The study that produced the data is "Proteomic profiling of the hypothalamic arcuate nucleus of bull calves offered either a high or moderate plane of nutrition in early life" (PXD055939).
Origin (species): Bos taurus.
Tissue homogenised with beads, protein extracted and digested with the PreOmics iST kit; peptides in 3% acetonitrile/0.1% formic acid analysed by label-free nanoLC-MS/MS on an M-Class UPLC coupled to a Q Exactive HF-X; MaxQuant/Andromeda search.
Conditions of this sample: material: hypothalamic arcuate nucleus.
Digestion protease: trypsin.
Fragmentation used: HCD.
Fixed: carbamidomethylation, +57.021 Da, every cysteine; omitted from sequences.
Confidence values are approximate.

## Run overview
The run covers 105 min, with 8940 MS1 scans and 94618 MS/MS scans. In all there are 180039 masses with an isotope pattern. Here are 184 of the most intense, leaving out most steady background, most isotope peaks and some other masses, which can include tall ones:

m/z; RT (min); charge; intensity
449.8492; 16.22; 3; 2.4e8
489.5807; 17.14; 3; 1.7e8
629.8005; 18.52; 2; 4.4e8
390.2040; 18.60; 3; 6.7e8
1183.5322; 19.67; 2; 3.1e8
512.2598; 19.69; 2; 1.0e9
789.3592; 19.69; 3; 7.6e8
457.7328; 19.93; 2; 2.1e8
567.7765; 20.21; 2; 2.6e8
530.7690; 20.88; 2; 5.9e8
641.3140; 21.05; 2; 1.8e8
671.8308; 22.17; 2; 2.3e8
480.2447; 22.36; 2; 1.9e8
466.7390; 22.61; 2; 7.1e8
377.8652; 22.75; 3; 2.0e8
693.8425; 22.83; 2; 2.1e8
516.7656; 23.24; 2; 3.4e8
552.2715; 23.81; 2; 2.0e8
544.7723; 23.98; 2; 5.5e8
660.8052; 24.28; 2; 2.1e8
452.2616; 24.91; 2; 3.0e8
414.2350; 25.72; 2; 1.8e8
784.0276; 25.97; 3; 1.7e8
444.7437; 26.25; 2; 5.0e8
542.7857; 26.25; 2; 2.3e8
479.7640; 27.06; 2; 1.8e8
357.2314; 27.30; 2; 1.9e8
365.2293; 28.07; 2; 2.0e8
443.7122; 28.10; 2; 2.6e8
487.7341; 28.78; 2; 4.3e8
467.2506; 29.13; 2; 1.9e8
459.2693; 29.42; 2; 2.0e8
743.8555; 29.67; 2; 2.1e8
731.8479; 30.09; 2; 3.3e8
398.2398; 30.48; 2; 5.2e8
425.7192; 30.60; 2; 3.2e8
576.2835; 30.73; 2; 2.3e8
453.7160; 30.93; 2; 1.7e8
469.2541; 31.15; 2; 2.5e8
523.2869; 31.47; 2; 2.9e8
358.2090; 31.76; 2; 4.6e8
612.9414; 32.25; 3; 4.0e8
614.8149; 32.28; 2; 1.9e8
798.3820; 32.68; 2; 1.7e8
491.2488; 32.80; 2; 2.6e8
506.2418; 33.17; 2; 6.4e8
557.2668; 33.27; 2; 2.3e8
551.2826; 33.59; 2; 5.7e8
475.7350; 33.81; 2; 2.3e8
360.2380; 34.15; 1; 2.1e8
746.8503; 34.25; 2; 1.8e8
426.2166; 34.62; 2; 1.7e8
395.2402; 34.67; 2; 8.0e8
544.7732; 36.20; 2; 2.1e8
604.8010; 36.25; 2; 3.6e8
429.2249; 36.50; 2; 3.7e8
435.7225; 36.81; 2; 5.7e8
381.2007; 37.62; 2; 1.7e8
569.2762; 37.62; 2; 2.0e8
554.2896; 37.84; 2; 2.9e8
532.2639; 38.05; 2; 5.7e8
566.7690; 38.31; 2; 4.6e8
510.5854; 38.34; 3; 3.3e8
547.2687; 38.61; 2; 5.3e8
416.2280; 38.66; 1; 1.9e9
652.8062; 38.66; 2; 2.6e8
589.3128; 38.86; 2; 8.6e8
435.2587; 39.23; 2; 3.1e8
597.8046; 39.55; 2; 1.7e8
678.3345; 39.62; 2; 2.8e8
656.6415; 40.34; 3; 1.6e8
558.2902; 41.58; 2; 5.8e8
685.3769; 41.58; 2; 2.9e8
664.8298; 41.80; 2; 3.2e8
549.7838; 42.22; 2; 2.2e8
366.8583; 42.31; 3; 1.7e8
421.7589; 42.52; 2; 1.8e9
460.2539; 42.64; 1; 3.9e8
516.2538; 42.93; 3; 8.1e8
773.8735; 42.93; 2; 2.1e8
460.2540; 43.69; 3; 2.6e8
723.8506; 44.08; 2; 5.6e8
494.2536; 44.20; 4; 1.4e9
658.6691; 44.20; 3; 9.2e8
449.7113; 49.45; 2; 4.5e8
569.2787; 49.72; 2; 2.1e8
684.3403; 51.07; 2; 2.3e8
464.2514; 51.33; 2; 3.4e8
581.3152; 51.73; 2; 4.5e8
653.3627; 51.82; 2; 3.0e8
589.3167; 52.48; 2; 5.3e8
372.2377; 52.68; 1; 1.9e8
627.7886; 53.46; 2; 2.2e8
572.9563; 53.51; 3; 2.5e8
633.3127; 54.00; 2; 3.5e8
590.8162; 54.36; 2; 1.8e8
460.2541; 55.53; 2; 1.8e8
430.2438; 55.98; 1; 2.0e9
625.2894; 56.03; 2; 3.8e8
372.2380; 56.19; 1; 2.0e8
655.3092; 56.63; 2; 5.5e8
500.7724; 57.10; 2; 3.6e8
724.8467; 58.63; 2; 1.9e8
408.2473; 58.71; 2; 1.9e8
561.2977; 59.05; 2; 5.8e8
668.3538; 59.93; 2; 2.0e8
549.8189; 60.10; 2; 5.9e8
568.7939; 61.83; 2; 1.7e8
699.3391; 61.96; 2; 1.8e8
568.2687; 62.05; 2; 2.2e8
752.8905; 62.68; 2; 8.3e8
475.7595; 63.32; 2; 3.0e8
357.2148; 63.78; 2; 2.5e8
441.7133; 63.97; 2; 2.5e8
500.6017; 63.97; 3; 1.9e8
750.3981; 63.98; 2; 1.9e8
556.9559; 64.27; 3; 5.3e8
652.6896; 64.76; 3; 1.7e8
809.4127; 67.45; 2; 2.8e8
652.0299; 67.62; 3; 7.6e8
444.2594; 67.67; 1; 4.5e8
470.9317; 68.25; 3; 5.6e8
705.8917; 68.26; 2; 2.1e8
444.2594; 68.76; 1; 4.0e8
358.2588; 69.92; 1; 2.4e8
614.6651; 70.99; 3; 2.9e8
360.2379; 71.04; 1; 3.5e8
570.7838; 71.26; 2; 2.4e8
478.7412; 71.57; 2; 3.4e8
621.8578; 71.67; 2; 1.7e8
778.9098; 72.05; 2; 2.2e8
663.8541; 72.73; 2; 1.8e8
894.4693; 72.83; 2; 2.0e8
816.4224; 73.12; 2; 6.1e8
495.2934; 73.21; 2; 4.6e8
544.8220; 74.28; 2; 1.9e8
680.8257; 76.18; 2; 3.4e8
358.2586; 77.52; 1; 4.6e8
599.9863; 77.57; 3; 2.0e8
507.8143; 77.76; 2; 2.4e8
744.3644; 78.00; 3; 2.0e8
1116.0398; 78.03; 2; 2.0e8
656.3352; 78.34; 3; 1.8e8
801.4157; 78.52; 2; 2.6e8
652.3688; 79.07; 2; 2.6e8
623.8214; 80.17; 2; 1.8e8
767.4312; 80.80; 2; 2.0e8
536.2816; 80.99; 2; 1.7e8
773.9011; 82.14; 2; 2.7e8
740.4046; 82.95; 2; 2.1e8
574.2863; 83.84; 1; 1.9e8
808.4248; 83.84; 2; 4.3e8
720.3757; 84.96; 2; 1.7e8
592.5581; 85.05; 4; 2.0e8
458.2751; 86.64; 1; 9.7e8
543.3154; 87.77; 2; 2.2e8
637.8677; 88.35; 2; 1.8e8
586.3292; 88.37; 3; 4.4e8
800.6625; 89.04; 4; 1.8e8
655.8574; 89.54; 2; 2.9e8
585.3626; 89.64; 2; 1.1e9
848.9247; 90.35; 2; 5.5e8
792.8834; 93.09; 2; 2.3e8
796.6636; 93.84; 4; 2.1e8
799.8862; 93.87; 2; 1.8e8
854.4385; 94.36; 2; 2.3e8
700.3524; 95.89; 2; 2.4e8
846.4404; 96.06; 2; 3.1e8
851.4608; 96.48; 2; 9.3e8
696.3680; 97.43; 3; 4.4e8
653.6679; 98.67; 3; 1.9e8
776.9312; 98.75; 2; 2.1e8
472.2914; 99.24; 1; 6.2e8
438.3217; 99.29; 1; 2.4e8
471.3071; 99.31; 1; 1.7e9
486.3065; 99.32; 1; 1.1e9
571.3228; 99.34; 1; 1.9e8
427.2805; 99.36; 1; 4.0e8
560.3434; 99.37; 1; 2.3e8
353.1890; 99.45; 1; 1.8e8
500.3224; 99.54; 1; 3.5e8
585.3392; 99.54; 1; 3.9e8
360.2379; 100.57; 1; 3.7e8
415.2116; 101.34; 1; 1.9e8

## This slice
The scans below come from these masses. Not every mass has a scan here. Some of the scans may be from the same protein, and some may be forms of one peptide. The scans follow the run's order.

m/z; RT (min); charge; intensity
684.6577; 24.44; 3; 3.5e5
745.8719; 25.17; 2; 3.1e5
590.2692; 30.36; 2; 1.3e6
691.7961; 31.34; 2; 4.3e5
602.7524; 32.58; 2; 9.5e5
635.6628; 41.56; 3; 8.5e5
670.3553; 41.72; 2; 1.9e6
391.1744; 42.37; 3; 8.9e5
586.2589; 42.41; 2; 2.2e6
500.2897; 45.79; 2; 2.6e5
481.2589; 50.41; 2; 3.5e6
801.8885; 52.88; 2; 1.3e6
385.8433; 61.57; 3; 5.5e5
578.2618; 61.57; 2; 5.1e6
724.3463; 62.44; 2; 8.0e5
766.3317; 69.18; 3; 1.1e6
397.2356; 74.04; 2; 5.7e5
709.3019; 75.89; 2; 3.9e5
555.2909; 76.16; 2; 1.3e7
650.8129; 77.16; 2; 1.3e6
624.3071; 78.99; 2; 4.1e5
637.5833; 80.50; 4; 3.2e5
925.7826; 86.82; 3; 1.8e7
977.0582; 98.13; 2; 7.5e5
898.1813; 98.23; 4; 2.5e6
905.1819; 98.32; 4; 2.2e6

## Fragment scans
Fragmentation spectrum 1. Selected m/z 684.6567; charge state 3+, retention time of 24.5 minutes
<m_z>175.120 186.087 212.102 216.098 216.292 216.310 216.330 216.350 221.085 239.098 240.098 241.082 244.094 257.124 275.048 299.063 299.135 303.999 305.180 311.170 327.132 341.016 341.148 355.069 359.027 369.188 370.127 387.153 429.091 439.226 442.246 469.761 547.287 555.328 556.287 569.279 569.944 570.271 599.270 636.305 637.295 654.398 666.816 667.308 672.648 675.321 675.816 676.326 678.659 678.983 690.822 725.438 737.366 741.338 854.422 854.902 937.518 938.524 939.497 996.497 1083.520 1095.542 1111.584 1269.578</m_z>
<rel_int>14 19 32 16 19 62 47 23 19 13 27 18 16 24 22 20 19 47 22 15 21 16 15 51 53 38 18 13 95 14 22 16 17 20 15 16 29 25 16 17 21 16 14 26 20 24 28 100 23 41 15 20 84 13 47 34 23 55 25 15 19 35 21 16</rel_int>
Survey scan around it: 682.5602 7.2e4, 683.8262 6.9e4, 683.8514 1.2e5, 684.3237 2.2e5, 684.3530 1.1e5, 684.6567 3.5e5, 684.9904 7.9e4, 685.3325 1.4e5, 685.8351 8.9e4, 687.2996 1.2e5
Explained peaks: y1 +R 175.120, y5 569.279, y7 +PA 737.366, y7^2 369.188, y10 +GTT 996.497, y11 +S 1083.520, y13 +DA 1269.578, b2 +QG 186.087, b3 +A 257.124, y14-17^2 690.822, b3-17 240.098, b4-17 327.132, b7-18 636.305, b7-17 637.295, precursor-17^3 678.659, GAS internal 216.098, SPN internal 299.135, PNV internal 311.170, PNVQ internal 439.226
ID: QGASPNVQDASGTTPAHDAAR with an M+1 precursor (confidence 90%)

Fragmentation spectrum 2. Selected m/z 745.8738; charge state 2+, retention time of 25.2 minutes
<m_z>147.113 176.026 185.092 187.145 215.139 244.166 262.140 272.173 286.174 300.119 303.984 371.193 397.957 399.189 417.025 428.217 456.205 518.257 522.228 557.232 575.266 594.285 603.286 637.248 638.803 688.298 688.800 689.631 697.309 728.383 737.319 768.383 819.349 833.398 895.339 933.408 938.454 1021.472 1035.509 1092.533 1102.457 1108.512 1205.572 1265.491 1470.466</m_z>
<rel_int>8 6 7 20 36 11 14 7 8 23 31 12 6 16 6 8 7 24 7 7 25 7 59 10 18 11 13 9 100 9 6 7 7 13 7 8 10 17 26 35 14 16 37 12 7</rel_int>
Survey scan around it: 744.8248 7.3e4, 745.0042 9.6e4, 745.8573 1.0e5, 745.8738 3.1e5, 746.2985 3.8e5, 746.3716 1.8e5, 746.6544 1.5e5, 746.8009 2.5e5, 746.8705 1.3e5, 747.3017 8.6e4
Explained peaks: y1 +K 147.113, y2 +P 244.166, y9 833.398, y11 +ST 1021.472, y12 +S 1108.512, y13 +P 1205.572, y13^2 603.286, y14^2 +A 638.803, b2 +TL 215.139, b3 +A 286.174, y13-18^2 594.285, a2 187.145
ID: TLAPSSTSSSGAEAPK (confidence 90%)

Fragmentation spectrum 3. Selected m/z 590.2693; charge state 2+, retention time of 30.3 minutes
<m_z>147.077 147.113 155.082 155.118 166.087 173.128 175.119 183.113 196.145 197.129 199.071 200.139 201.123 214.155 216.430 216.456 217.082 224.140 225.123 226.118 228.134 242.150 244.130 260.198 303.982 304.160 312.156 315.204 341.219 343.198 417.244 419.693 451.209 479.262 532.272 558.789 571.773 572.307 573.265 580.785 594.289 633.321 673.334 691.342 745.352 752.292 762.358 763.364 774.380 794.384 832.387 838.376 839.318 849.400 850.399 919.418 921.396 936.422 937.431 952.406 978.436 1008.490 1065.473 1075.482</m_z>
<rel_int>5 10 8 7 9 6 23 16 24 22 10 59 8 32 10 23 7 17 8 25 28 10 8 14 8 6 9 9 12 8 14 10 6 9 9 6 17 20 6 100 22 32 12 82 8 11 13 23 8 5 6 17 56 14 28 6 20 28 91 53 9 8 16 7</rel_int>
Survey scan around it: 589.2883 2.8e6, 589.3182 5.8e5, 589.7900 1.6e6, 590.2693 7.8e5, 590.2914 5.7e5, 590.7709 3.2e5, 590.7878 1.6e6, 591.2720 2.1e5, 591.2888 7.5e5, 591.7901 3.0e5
Explained peaks: y1 +K 147.113, y6 752.292, y7 +S 839.318, y8 +L 952.406, b2 +NL 228.134, b3 +L 341.219, y2-18 244.130, a2 200.139
ID: NLLSCENSDK (confidence 99%)
Probably mixed in: QLSSETDLER (2+), giving y1 175.119, b2 242.150, y2 304.160, y3 417.244, y4 532.272, y5 633.321, y7 849.400, y8 936.422

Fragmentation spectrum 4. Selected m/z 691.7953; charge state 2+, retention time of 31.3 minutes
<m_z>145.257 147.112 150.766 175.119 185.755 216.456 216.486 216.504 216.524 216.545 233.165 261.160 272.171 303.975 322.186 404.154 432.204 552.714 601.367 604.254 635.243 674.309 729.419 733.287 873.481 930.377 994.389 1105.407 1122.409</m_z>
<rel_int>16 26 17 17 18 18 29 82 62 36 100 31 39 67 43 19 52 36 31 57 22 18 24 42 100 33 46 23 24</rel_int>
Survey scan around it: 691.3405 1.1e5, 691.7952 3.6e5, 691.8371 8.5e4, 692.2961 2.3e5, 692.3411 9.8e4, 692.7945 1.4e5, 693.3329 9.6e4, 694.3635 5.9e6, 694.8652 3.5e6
Explained peaks: y1 +R 175.119, y2 +P 272.171, y3 +C 432.204, y5 +GD 604.254, y6 +E 733.287, y8 +NM(+15.99) 994.389, y9 +Q 1122.409, y10^2 +F 635.243, b2 +LF 261.160, y8-64 930.377, y9-17 1105.407, y9-18^2 552.714, a2 233.165
ID: LFQNM(+15.99)EGDCPR (confidence 99%)

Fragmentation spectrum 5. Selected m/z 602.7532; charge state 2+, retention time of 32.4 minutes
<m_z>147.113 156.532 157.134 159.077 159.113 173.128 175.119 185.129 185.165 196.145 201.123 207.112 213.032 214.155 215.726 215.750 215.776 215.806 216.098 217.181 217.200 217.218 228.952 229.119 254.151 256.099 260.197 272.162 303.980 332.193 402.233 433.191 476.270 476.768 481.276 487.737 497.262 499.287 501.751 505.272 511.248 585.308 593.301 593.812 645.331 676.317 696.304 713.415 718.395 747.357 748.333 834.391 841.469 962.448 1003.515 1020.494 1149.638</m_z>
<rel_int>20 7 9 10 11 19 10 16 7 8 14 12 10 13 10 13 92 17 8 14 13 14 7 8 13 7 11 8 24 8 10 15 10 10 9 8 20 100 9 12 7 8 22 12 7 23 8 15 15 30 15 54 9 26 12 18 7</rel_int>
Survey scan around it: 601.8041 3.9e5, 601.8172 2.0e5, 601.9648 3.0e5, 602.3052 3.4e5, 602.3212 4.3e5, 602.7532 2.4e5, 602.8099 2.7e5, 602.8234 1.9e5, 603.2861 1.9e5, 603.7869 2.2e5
Explained peaks: none
ID: no confident match

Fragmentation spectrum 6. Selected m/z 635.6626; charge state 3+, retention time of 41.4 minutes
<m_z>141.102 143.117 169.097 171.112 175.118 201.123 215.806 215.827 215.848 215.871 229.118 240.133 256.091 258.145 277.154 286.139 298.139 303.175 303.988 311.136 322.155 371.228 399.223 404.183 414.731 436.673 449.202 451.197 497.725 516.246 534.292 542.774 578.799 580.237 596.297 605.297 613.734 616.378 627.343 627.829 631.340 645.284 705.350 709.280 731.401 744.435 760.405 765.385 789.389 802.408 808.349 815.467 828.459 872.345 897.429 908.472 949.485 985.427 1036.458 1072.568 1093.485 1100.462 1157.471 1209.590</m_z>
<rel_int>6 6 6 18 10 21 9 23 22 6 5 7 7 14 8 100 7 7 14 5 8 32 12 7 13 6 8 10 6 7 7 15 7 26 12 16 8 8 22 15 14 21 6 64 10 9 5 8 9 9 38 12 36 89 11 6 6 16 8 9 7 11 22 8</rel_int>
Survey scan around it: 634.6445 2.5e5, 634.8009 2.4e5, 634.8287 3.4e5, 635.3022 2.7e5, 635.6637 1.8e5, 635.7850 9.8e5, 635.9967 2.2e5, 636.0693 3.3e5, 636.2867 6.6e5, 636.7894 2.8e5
Explained peaks: y1 +R 175.118, y2 +Q 303.175, y5 +VTL 616.378, y6 +D 731.401, y7 +P 828.459, y7^2 414.731, y10^2 +AEQ 578.799, b8-18 802.408
ID: EEKPPAPAEQPDVTLQR (confidence 90%)
Probably mixed in: LGDLYEEEM(+15.99)R (2+), giving b2 171.112, b3 286.139, y2 322.155, b4 399.223, y3 451.197, y4 580.237, y5 709.280, y6 872.345, y7 985.427, y9 1157.471

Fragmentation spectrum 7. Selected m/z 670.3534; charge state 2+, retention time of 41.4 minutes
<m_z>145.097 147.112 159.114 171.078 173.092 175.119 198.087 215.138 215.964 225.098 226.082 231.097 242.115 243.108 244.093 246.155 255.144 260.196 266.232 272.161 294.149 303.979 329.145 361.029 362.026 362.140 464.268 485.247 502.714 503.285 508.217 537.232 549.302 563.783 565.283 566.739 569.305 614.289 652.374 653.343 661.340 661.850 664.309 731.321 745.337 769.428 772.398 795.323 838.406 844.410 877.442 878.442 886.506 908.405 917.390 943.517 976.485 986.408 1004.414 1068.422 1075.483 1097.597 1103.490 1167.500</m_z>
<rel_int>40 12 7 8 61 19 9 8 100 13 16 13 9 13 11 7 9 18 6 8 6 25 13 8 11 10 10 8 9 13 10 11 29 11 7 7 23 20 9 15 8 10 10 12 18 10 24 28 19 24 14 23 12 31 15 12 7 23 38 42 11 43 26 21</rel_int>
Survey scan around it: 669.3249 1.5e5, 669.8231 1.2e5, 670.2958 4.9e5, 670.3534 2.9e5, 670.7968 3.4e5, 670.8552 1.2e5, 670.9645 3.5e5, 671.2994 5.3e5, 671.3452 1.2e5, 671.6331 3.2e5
Explained peaks: y1 +K 147.112, y2 +I 260.196, y5 +GAD 503.285, y9 886.506, y10 +G 943.517, y12 +PG 1097.597, y12^2 549.302, b2 +QN 243.108, b2-18 225.098, b2-17 226.082, b6-17 508.217, precursor-18^2 661.340, precursor-17^2 661.850
ID: QNPGGAVNVGADIK (confidence 90%)

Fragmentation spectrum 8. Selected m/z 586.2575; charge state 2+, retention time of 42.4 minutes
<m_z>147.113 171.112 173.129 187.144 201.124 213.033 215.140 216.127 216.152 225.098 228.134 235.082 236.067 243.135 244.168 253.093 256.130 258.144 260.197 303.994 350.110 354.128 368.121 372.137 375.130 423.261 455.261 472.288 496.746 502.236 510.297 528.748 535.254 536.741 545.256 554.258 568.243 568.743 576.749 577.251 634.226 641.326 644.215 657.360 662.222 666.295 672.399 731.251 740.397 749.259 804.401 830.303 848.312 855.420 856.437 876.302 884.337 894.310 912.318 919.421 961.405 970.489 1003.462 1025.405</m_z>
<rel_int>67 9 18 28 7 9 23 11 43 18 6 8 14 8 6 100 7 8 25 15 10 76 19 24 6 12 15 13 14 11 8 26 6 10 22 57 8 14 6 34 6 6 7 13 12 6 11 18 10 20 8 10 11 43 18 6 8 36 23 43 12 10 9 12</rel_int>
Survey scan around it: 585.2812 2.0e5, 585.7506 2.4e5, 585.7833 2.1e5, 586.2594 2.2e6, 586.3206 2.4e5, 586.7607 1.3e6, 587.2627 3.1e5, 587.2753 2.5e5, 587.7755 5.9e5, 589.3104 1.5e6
Explained peaks: y1 +K 147.113, y2 +I 260.197, y3 +Y 423.261, y4 +S 510.297, y5 +F 657.360, y6 +M(+15.99) 804.401, y7 +D 919.421, y8^2 +H 528.748, b2 +DH 253.093, b3 +D 368.121, b5 +M(+15.99)F 662.222, b6 +S 749.259, b6^2 375.130, b7 +Y 912.318, b8 +I 1025.405, y6-64 740.397, y7-64 855.420, y8-64^2 496.746, b2-18 235.082, b3-18 350.110, b5-18 644.215, b6-18 731.251, b7-18 894.310, b8-64 961.405, a2 225.098, a5 634.226, precursor-64^2 554.258, precursor-18^2 577.251
ID: DHDM(+15.99)FSYIK (confidence 99%)

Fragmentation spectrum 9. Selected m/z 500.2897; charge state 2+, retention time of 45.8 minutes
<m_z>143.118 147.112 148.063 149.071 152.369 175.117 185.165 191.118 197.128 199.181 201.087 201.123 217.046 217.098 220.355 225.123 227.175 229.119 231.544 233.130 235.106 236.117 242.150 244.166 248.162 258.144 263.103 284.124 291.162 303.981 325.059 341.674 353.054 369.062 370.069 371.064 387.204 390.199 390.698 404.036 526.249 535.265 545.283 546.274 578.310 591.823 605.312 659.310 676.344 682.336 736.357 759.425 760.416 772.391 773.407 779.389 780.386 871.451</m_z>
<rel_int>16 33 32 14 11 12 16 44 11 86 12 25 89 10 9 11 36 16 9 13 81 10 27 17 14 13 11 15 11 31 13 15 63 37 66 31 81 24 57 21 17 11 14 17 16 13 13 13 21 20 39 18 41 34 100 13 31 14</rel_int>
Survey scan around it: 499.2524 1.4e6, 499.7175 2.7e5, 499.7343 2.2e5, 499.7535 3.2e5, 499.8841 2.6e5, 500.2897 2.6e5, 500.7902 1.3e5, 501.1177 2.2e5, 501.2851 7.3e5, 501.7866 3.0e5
Explained peaks: y1 +K 147.112, y2 +T 248.162, y5 +DLE 605.312, y6 +A 676.344, y7 +P 773.407, y7^2 387.204, b2 +II 227.175, a2 199.181, PAD internal 284.124, PADLE internal 526.249
ID: IIPADLETK (confidence 98%)

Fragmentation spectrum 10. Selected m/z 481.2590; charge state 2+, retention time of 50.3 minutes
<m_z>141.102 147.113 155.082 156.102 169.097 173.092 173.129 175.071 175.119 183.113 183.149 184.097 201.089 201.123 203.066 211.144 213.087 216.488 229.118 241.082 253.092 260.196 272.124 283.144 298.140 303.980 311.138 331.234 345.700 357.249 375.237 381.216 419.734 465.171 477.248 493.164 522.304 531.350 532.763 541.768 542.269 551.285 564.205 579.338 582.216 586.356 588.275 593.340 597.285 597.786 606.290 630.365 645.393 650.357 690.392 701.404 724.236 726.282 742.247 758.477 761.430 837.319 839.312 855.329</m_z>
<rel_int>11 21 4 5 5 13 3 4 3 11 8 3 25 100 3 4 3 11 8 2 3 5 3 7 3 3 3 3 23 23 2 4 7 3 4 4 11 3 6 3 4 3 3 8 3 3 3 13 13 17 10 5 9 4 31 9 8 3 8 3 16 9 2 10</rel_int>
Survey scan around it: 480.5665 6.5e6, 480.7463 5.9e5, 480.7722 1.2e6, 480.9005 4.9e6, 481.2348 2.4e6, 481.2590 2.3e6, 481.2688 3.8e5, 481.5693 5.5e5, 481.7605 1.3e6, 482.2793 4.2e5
Explained peaks: y1 +R 175.119, y3 +LS 375.237, y4 +F 522.304, y5 +A 593.340, y6 +P 690.392, y6^2 345.700, y7 +A 761.430, y7^2 381.216, b2 +AE 201.089, b3 +A 272.124, a2 173.092, EAP internal 298.140
ID: AEAPAFLSR (confidence 99%)

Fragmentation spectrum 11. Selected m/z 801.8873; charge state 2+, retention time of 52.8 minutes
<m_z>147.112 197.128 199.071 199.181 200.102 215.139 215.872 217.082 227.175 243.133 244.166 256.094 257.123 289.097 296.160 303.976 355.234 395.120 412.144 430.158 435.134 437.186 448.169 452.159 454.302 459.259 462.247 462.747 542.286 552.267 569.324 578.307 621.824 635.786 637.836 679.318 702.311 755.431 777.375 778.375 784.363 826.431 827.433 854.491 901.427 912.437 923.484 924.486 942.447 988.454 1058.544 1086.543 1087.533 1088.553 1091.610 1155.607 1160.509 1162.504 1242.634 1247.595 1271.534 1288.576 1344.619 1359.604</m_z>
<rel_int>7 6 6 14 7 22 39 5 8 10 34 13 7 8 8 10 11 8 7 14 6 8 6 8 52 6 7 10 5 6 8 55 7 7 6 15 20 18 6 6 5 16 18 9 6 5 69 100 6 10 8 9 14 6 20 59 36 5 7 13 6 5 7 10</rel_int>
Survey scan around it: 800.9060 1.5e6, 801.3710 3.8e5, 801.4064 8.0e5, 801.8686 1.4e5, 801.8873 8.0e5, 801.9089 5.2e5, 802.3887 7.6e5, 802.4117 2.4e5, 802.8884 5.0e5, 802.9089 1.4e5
Explained peaks: y1 +K 147.112, y2 +P 244.166, y4 +PL 454.302, y5 +D 569.324, y7 +SV 755.431, y8 +V 854.491, y10 +GM(+15.99) 1058.544, y11 +P 1155.607, y11^2 578.307, y12 +S 1242.634, y12^2 621.824, b5 448.169, b14 1359.604, y11-64 1091.610, b3-18 256.094, b5-18 430.158
ID: GSESSPGM(+15.99)VSVDPLPK (confidence 99%)
Probably mixed in: LLQCYPPPEDAAVK (2+), giving b2 227.175, b3 355.234, y8 826.431, y9 923.484, y10 1086.543

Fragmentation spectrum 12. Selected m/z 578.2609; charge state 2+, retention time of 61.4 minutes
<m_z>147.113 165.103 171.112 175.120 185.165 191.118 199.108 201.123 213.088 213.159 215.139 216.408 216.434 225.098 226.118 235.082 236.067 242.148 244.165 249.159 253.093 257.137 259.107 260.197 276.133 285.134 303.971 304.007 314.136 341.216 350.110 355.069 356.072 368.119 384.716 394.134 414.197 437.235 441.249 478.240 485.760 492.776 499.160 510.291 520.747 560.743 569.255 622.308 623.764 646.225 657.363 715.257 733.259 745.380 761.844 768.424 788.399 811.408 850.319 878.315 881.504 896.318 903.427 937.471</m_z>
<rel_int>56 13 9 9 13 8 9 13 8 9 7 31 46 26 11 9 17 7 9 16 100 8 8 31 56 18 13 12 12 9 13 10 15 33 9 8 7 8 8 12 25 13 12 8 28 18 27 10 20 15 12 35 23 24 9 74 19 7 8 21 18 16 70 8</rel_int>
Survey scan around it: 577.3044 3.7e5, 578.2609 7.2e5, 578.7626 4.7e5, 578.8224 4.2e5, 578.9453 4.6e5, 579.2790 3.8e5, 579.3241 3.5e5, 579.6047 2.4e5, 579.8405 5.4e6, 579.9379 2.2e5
Compared with scan 8, the neutral mass is about 15.99 Da lighter. The peaks in common include scan 8's b2, b3, y1, y2, y4 and y5. Shifted by that mass: that scan's b5 to 646.225, b6 to 733.259, b7 to 896.318, y6 to 788.399, y7 to 903.427.
Explained peaks: y1 +K 147.113, y2 +I 260.197, y4 +SY 510.291, y5 +F 657.363, y6 +M 788.399, y7 +D 903.427, y8^2 +H 520.747, b2 +DH 253.093, b3 +D 368.119, b4 +M 499.160, b5 +F 646.225, b6 +S 733.259, b7 +Y 896.318, b2-18 235.082, b3-18 350.110, b7-18 878.315, a2 225.098, precursor-18^2 569.255
ID: DHDMFSYIK (confidence 99%)

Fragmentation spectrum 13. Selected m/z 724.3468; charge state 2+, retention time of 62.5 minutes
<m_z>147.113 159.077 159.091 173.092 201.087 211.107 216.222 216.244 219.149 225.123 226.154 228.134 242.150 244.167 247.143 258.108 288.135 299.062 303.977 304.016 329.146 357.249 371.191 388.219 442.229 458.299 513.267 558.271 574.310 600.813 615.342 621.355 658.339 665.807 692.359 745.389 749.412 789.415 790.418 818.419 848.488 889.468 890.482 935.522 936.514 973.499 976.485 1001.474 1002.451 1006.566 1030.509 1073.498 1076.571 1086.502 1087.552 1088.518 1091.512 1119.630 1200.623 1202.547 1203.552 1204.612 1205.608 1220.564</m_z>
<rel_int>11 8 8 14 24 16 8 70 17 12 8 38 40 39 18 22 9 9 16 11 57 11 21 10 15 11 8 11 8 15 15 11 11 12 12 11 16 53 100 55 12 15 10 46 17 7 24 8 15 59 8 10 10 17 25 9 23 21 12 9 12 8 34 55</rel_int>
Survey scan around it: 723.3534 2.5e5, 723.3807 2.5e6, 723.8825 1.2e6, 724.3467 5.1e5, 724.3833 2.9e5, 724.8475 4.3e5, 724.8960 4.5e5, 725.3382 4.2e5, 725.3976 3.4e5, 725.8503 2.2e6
Explained peaks: y1 +K 147.113, y2 +P 244.167, y4 +SG 388.219, y5 +W 574.310, y7 +PF 818.419, y9 +GT 976.485, y10 +D 1091.512, y11 +E 1220.564, b2 +VQ 228.134, y2-18 226.154, y4-17 371.191, y10-18 1073.498, y11-18 1202.547, y11-17 1203.552, y12-18^2 665.807, b2-17 211.107, imm W 159.091
ID: VQEDGTPFWSGPK (confidence 99%)

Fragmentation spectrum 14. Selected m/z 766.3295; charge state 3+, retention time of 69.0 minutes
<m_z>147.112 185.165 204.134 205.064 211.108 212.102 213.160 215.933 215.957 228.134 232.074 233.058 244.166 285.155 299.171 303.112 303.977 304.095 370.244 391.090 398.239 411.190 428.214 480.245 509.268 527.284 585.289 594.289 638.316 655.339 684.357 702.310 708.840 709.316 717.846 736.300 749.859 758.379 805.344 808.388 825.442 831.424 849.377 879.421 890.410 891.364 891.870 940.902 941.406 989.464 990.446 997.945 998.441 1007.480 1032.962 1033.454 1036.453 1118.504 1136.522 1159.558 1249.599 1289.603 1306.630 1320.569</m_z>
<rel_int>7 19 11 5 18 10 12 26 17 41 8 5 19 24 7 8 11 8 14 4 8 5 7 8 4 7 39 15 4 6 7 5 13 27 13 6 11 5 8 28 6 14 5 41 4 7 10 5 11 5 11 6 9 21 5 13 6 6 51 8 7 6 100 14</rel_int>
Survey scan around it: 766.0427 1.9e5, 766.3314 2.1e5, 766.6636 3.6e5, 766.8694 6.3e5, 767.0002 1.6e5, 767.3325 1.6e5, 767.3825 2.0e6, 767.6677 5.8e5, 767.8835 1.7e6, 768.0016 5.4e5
Explained peaks: none
ID: unidentified

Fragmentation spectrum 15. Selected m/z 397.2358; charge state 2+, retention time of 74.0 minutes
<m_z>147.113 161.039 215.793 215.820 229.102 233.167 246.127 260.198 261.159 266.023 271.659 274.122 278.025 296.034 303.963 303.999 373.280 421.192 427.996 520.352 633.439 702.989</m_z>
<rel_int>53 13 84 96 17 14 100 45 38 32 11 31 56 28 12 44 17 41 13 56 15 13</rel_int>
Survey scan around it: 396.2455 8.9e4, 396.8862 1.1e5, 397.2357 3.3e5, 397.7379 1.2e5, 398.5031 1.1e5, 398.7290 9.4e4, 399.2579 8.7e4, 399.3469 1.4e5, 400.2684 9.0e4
Explained peaks: y1 +K 147.113, y2 +L 260.198, y4 +LF 520.352, b3 +MAA 274.122, a3 246.127
ID: MAALFLK (confidence 75%)

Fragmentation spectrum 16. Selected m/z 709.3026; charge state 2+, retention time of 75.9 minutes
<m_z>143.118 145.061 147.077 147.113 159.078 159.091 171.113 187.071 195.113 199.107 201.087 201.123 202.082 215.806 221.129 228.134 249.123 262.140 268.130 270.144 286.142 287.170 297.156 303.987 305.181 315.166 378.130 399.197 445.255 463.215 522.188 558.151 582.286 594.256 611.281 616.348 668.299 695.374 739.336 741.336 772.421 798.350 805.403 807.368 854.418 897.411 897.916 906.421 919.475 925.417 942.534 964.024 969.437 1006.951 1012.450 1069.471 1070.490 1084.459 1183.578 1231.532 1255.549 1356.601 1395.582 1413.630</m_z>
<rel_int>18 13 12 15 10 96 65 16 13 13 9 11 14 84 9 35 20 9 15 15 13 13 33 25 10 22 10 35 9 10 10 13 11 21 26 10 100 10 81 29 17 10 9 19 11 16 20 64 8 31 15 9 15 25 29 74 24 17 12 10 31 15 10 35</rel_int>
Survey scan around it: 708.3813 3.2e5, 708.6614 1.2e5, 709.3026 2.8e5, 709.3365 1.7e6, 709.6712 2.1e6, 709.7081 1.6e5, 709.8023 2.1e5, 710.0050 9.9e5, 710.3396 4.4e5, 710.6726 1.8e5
Explained peaks: y1 +K 147.113, y3 +SA 305.181, y5 +CE 594.256, y6 +F 741.336, y7 +L 854.418, y8 +D 969.437, y9 +D 1084.459, y10 +F 1231.532, b2 +GE 187.071, y2-17 201.123, y3-18 287.170, a2 159.078
ID: GEFDDLFCESAK (confidence 90%)

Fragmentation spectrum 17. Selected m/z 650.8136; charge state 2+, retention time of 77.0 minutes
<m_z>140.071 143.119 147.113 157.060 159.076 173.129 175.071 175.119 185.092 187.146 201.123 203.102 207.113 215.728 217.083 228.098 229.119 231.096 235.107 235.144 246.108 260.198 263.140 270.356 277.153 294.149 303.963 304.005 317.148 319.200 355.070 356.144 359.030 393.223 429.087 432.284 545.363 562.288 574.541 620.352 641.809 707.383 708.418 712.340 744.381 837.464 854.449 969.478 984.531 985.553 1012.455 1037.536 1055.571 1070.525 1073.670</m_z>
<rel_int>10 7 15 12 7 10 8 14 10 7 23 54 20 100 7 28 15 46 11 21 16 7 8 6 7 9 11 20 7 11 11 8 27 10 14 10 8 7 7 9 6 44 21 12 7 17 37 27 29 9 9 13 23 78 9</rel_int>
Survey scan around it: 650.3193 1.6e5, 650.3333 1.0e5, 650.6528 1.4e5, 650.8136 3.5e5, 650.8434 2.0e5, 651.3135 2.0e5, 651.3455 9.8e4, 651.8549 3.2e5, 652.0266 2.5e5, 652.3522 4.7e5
Explained peaks: y1 +R 175.119, y3 +FA 393.223, y5 +NL 620.352, y6 +S 707.383, y7 +F 854.449, y8 +D 969.478, y9 +T 1070.525, b2 +TE 231.096, a2 203.102, precursor-18^2 641.809
ID: TETDFSNLFAR (confidence 99%)

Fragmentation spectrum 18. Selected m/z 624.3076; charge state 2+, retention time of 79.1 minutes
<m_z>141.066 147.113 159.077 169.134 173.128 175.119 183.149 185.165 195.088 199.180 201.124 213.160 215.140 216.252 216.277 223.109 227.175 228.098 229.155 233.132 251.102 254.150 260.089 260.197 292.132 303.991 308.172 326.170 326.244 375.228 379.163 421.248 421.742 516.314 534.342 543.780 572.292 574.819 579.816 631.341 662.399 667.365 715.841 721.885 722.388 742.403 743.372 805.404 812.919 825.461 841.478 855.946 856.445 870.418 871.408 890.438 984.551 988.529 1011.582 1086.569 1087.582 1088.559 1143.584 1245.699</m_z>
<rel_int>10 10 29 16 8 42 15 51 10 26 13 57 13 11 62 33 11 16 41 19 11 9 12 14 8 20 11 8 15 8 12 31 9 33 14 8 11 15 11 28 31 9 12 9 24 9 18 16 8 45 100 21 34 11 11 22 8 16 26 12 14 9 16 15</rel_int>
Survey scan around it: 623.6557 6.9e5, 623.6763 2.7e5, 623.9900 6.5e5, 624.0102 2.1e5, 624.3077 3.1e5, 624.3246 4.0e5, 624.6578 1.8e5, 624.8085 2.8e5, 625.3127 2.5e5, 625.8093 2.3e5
Explained peaks: y1 +R 175.119, y4 +LFV 534.342, y5 +Q 662.399, y6 +Y 825.461, y7 +Y 988.529, b3 +DGS 260.089
ID: DGSYYQLFVR (confidence 90%)
Probably mixed in: VIIISAEGPVFSSGHDLK (3+), giving y1 147.113, b2 213.160, y2 260.197, b3 326.244, y7 743.372, y8 890.438, y11 1143.584

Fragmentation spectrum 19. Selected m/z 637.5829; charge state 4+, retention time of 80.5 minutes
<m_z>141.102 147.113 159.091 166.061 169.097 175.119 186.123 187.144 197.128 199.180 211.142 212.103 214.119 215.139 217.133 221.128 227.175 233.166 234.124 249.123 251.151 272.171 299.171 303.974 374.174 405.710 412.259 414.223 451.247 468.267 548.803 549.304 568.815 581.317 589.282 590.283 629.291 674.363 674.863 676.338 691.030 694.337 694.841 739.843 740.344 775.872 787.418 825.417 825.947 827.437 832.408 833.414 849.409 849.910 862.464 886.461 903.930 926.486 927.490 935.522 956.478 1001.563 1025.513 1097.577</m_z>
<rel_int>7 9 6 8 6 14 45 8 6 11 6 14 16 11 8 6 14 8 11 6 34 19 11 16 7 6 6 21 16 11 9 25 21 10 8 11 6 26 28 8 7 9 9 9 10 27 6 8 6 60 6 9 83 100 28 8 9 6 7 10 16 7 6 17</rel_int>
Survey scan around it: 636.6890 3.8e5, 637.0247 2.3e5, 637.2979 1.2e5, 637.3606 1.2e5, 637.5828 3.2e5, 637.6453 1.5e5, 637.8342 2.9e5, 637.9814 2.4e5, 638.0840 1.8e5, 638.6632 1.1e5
Explained peaks: y1 +R 175.119, y7 827.437, y7^2 414.223, y8 +E 956.478, y18^3 691.030, b2 +LH 251.151, b6 676.338, b8 +HL 926.486, b10^2 +PL 568.815, b12^2 +PN 674.363, y7-17^2 405.710, y16-18^2 927.490, b14-18^2 787.418, PFE internal 374.174, b12^2 M+1 674.863
ID: LHPEAQHLPLPNPFEPGQEQLR (confidence 90%)

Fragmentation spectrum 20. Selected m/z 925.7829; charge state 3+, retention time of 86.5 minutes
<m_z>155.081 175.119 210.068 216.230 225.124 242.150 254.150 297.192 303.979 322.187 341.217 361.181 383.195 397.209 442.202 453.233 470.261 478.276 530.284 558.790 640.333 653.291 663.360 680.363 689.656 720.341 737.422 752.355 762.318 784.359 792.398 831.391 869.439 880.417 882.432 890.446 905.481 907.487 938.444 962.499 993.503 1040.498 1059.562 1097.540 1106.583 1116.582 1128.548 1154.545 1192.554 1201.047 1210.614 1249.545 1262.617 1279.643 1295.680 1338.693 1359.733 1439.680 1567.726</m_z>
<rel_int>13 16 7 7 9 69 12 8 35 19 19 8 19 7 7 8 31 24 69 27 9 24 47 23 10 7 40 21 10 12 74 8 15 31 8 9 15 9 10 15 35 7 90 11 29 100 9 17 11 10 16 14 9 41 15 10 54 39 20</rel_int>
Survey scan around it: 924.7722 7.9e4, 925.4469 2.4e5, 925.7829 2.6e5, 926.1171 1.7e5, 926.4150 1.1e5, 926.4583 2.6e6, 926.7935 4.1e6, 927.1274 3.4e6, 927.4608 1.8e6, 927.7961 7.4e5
Explained peaks: none
ID: no reliable match

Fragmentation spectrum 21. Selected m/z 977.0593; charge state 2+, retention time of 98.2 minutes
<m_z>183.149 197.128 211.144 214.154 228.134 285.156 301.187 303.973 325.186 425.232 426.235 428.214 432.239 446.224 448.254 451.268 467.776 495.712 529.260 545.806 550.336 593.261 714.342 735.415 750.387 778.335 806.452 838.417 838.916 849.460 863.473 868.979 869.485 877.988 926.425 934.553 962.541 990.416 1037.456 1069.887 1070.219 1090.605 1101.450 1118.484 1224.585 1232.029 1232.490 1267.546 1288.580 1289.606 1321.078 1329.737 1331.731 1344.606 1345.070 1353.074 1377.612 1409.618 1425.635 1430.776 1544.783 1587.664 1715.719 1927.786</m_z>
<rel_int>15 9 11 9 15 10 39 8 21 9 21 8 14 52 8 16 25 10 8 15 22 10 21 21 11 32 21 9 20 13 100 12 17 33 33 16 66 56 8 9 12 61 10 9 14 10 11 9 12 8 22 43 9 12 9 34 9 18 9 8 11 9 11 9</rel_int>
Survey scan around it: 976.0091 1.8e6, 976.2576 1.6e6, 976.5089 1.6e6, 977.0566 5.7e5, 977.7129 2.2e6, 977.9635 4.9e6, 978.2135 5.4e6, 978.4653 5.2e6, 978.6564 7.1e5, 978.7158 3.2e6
Explained peaks: y3 +PGK 301.187, y4 +F 448.254, y13 1329.737, y14 +T 1430.776, y17^2 +PIN 877.988, y17-18^2 868.979, y17-17^2 869.485
ID: VVPINTPTAAVDLTLFPGK (confidence 90%)

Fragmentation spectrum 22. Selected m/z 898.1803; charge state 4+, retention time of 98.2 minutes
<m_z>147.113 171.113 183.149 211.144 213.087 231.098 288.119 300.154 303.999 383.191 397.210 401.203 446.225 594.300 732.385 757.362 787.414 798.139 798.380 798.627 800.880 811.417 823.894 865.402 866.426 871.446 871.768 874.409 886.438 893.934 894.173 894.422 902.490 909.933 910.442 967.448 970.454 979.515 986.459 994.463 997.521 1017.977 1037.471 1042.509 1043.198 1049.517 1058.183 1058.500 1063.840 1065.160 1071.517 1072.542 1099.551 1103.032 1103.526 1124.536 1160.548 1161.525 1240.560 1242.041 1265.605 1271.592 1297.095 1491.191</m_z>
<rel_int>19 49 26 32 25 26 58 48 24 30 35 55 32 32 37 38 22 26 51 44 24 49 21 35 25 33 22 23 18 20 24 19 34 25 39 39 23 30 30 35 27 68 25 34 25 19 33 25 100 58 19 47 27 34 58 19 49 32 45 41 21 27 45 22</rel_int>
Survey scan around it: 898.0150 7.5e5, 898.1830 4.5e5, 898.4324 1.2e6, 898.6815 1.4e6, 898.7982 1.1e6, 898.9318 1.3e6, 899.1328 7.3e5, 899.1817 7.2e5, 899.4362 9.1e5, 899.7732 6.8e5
Explained peaks: y1 +K 147.113, y7 732.385, y9 +GI 902.490, y10 +M(+15.99) 1049.517, y14^2 800.880, y15^2 +F 874.409, y16^2 +A 909.933, y17^2 +D 967.448, y18^2 +T 1017.977, y20^2 +GL 1103.032, y21^2 +D 1160.548, y22^2 +C 1240.560, y23^2 +L 1297.095, y29^3 1063.840, b2 +IG 171.113, b3 +E 300.154, b4 +T 401.203, b10 997.521, y15-18^2 865.402, b4-18 383.191, b9-18 866.426, b10-18 979.515, precursor-17^4 893.934, PL-28 internal 183.149, PL internal 211.144, ET-18 internal 213.087, ET internal 231.098, GET internal 288.119, PLAD internal 397.210, y16^2 M+1 910.442, y20^2 M+1 1103.526
ID: IGETPLADSILCDGLTDAFHNYHM(+15.99)GITAENVAK (confidence 99%)
Probably mixed in: HVPVVYVDYPGPASLTQIYGTFNR (3+), giving y5 594.300, y6 757.362, b9 1072.542, y9 1099.551

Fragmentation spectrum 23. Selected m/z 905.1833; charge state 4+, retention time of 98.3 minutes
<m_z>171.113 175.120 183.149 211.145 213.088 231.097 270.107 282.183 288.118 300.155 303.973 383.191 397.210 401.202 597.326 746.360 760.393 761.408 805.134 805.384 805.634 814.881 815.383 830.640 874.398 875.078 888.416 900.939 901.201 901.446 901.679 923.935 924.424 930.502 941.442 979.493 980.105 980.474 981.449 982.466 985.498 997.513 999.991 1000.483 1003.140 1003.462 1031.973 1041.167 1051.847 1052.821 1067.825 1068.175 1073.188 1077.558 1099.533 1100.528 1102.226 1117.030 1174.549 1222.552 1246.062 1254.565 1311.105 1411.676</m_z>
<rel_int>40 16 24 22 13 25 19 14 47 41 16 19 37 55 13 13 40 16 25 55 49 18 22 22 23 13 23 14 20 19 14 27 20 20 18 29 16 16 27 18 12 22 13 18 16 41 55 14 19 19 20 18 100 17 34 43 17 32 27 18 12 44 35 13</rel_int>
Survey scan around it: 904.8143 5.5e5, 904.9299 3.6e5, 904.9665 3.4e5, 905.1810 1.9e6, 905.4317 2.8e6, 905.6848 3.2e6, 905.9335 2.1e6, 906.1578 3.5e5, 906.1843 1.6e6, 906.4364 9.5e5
Explained peaks: y1 +R 175.120, y7 760.393, y9 +GI 930.502, y13^2 746.360, y14^2 +H 814.881, y15^2 +F 888.416, y16^2 +A 923.935, y17^2 +D 981.449, y18^2 +T 1031.973, y20^2 +GL 1117.030, y21^2 +D 1174.549, y22^2 +C 1254.565, y23^2 +L 1311.105, y23^3 874.398, y27^3 1003.140, y29^3 +PL 1073.188, b2 +IG 171.113, b3 +E 300.155, b4 +T 401.202, b10 997.513, y22-64^2 1222.552, y22-17^2 1246.062, b4-18 383.191, b10-18 979.493, PL-28 internal 183.149, PL internal 211.145, ET-18 internal 213.088, ET internal 231.097, GET-18 internal 270.107, PLA internal 282.183, GET internal 288.118, PLAD internal 397.210, PLADSI internal 597.326, y14^2 M+1 815.383
ID: IGETPLADSILCDGLTDAFHNYHM(+15.99)GITAENVAR (confidence 99%)

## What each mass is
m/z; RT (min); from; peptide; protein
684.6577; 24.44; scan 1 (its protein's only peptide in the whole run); QGASPNVQDASGTTPAHDAAR with an M+1 precursor; CDKN2D (rests on one peptide)
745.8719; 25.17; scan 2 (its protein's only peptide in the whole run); TLAPSSTSSSGAEAPK; SALL2 (rests on one peptide)
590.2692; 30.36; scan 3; NLLSCENSDK; GAD1
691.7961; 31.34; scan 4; LFQNM(+15.99)EGDCPR; TFRC
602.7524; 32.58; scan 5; unknown; -
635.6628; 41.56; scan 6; EEKPPAPAEQPDVTLQR; PTPRN
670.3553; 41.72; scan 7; QNPGGAVNVGADIK; PTPRN
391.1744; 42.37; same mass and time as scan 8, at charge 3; DHDM(+15.99)FSYIK; NDUFC2
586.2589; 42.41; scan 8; DHDM(+15.99)FSYIK; NDUFC2
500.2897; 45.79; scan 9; IIPADLETK; GAD1
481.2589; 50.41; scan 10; AEAPAFLSR; PTPRN
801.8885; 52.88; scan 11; GSESSPGM(+15.99)VSVDPLPK; PTPRN
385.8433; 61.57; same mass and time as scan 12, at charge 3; DHDMFSYIK; NDUFC2
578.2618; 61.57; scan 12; DHDMFSYIK; NDUFC2
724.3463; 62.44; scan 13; VQEDGTPFWSGPK; UBA7
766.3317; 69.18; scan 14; unknown; -
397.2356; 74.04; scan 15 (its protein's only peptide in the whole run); MAALFLK (uncertain); MTIF3, if the peptide is right (rests on one peptide)
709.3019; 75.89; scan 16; GEFDDLFCESAK; UBA7
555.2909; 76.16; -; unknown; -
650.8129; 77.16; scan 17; TETDFSNLFAR; GAD1
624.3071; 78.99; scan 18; DGSYYQLFVR; WDR6
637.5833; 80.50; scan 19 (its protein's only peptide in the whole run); LHPEAQHLPLPNPFEPGQEQLR; CGREF1 (rests on one peptide)
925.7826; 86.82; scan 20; unknown; -
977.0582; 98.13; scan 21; VVPINTPTAAVDLTLFPGK; WDR6
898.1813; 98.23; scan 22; IGETPLADSILCDGLTDAFHNYHM(+15.99)GITAENVAK; ACAT2
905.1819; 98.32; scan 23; IGETPLADSILCDGLTDAFHNYHM(+15.99)GITAENVAR; a variant or close relative of ACAT2

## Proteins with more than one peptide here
- Scans 3, 9 and 17: 3 peptides of Glutamate decarboxylase 1 (GAD1, Q0VCA1). These scans cover residues 75-84, 91-101 and 319-327 of its 594 residues.
- Scans 6, 7, 10 and 11: 4 peptides of Receptor-type tyrosine-protein phosphatase-like N (PTPRN, P56722). These scans cover residues 222-246, 321-337 and 373-386 of its 979 residues.
- Scans 13 and 16: 2 peptides of Ubiquitin like modifier activating enzyme 7 (UBA7, F6Q4D3). These scans cover residues 615-626 and 695-707 of its 1001 residues.
- Scans 18 and 21: 2 peptides of tRNA (34-2'-O)-methyltransferase regulator WDR6 (WDR6, A7Z052). These scans cover residues 419-437 and 586-595 of its 1124 residues.
- Scans 22 and 23: 2 peptides of Acetyl-CoA acetyltransferase 2 (ACAT2, Q17QI3) or of its close relatives.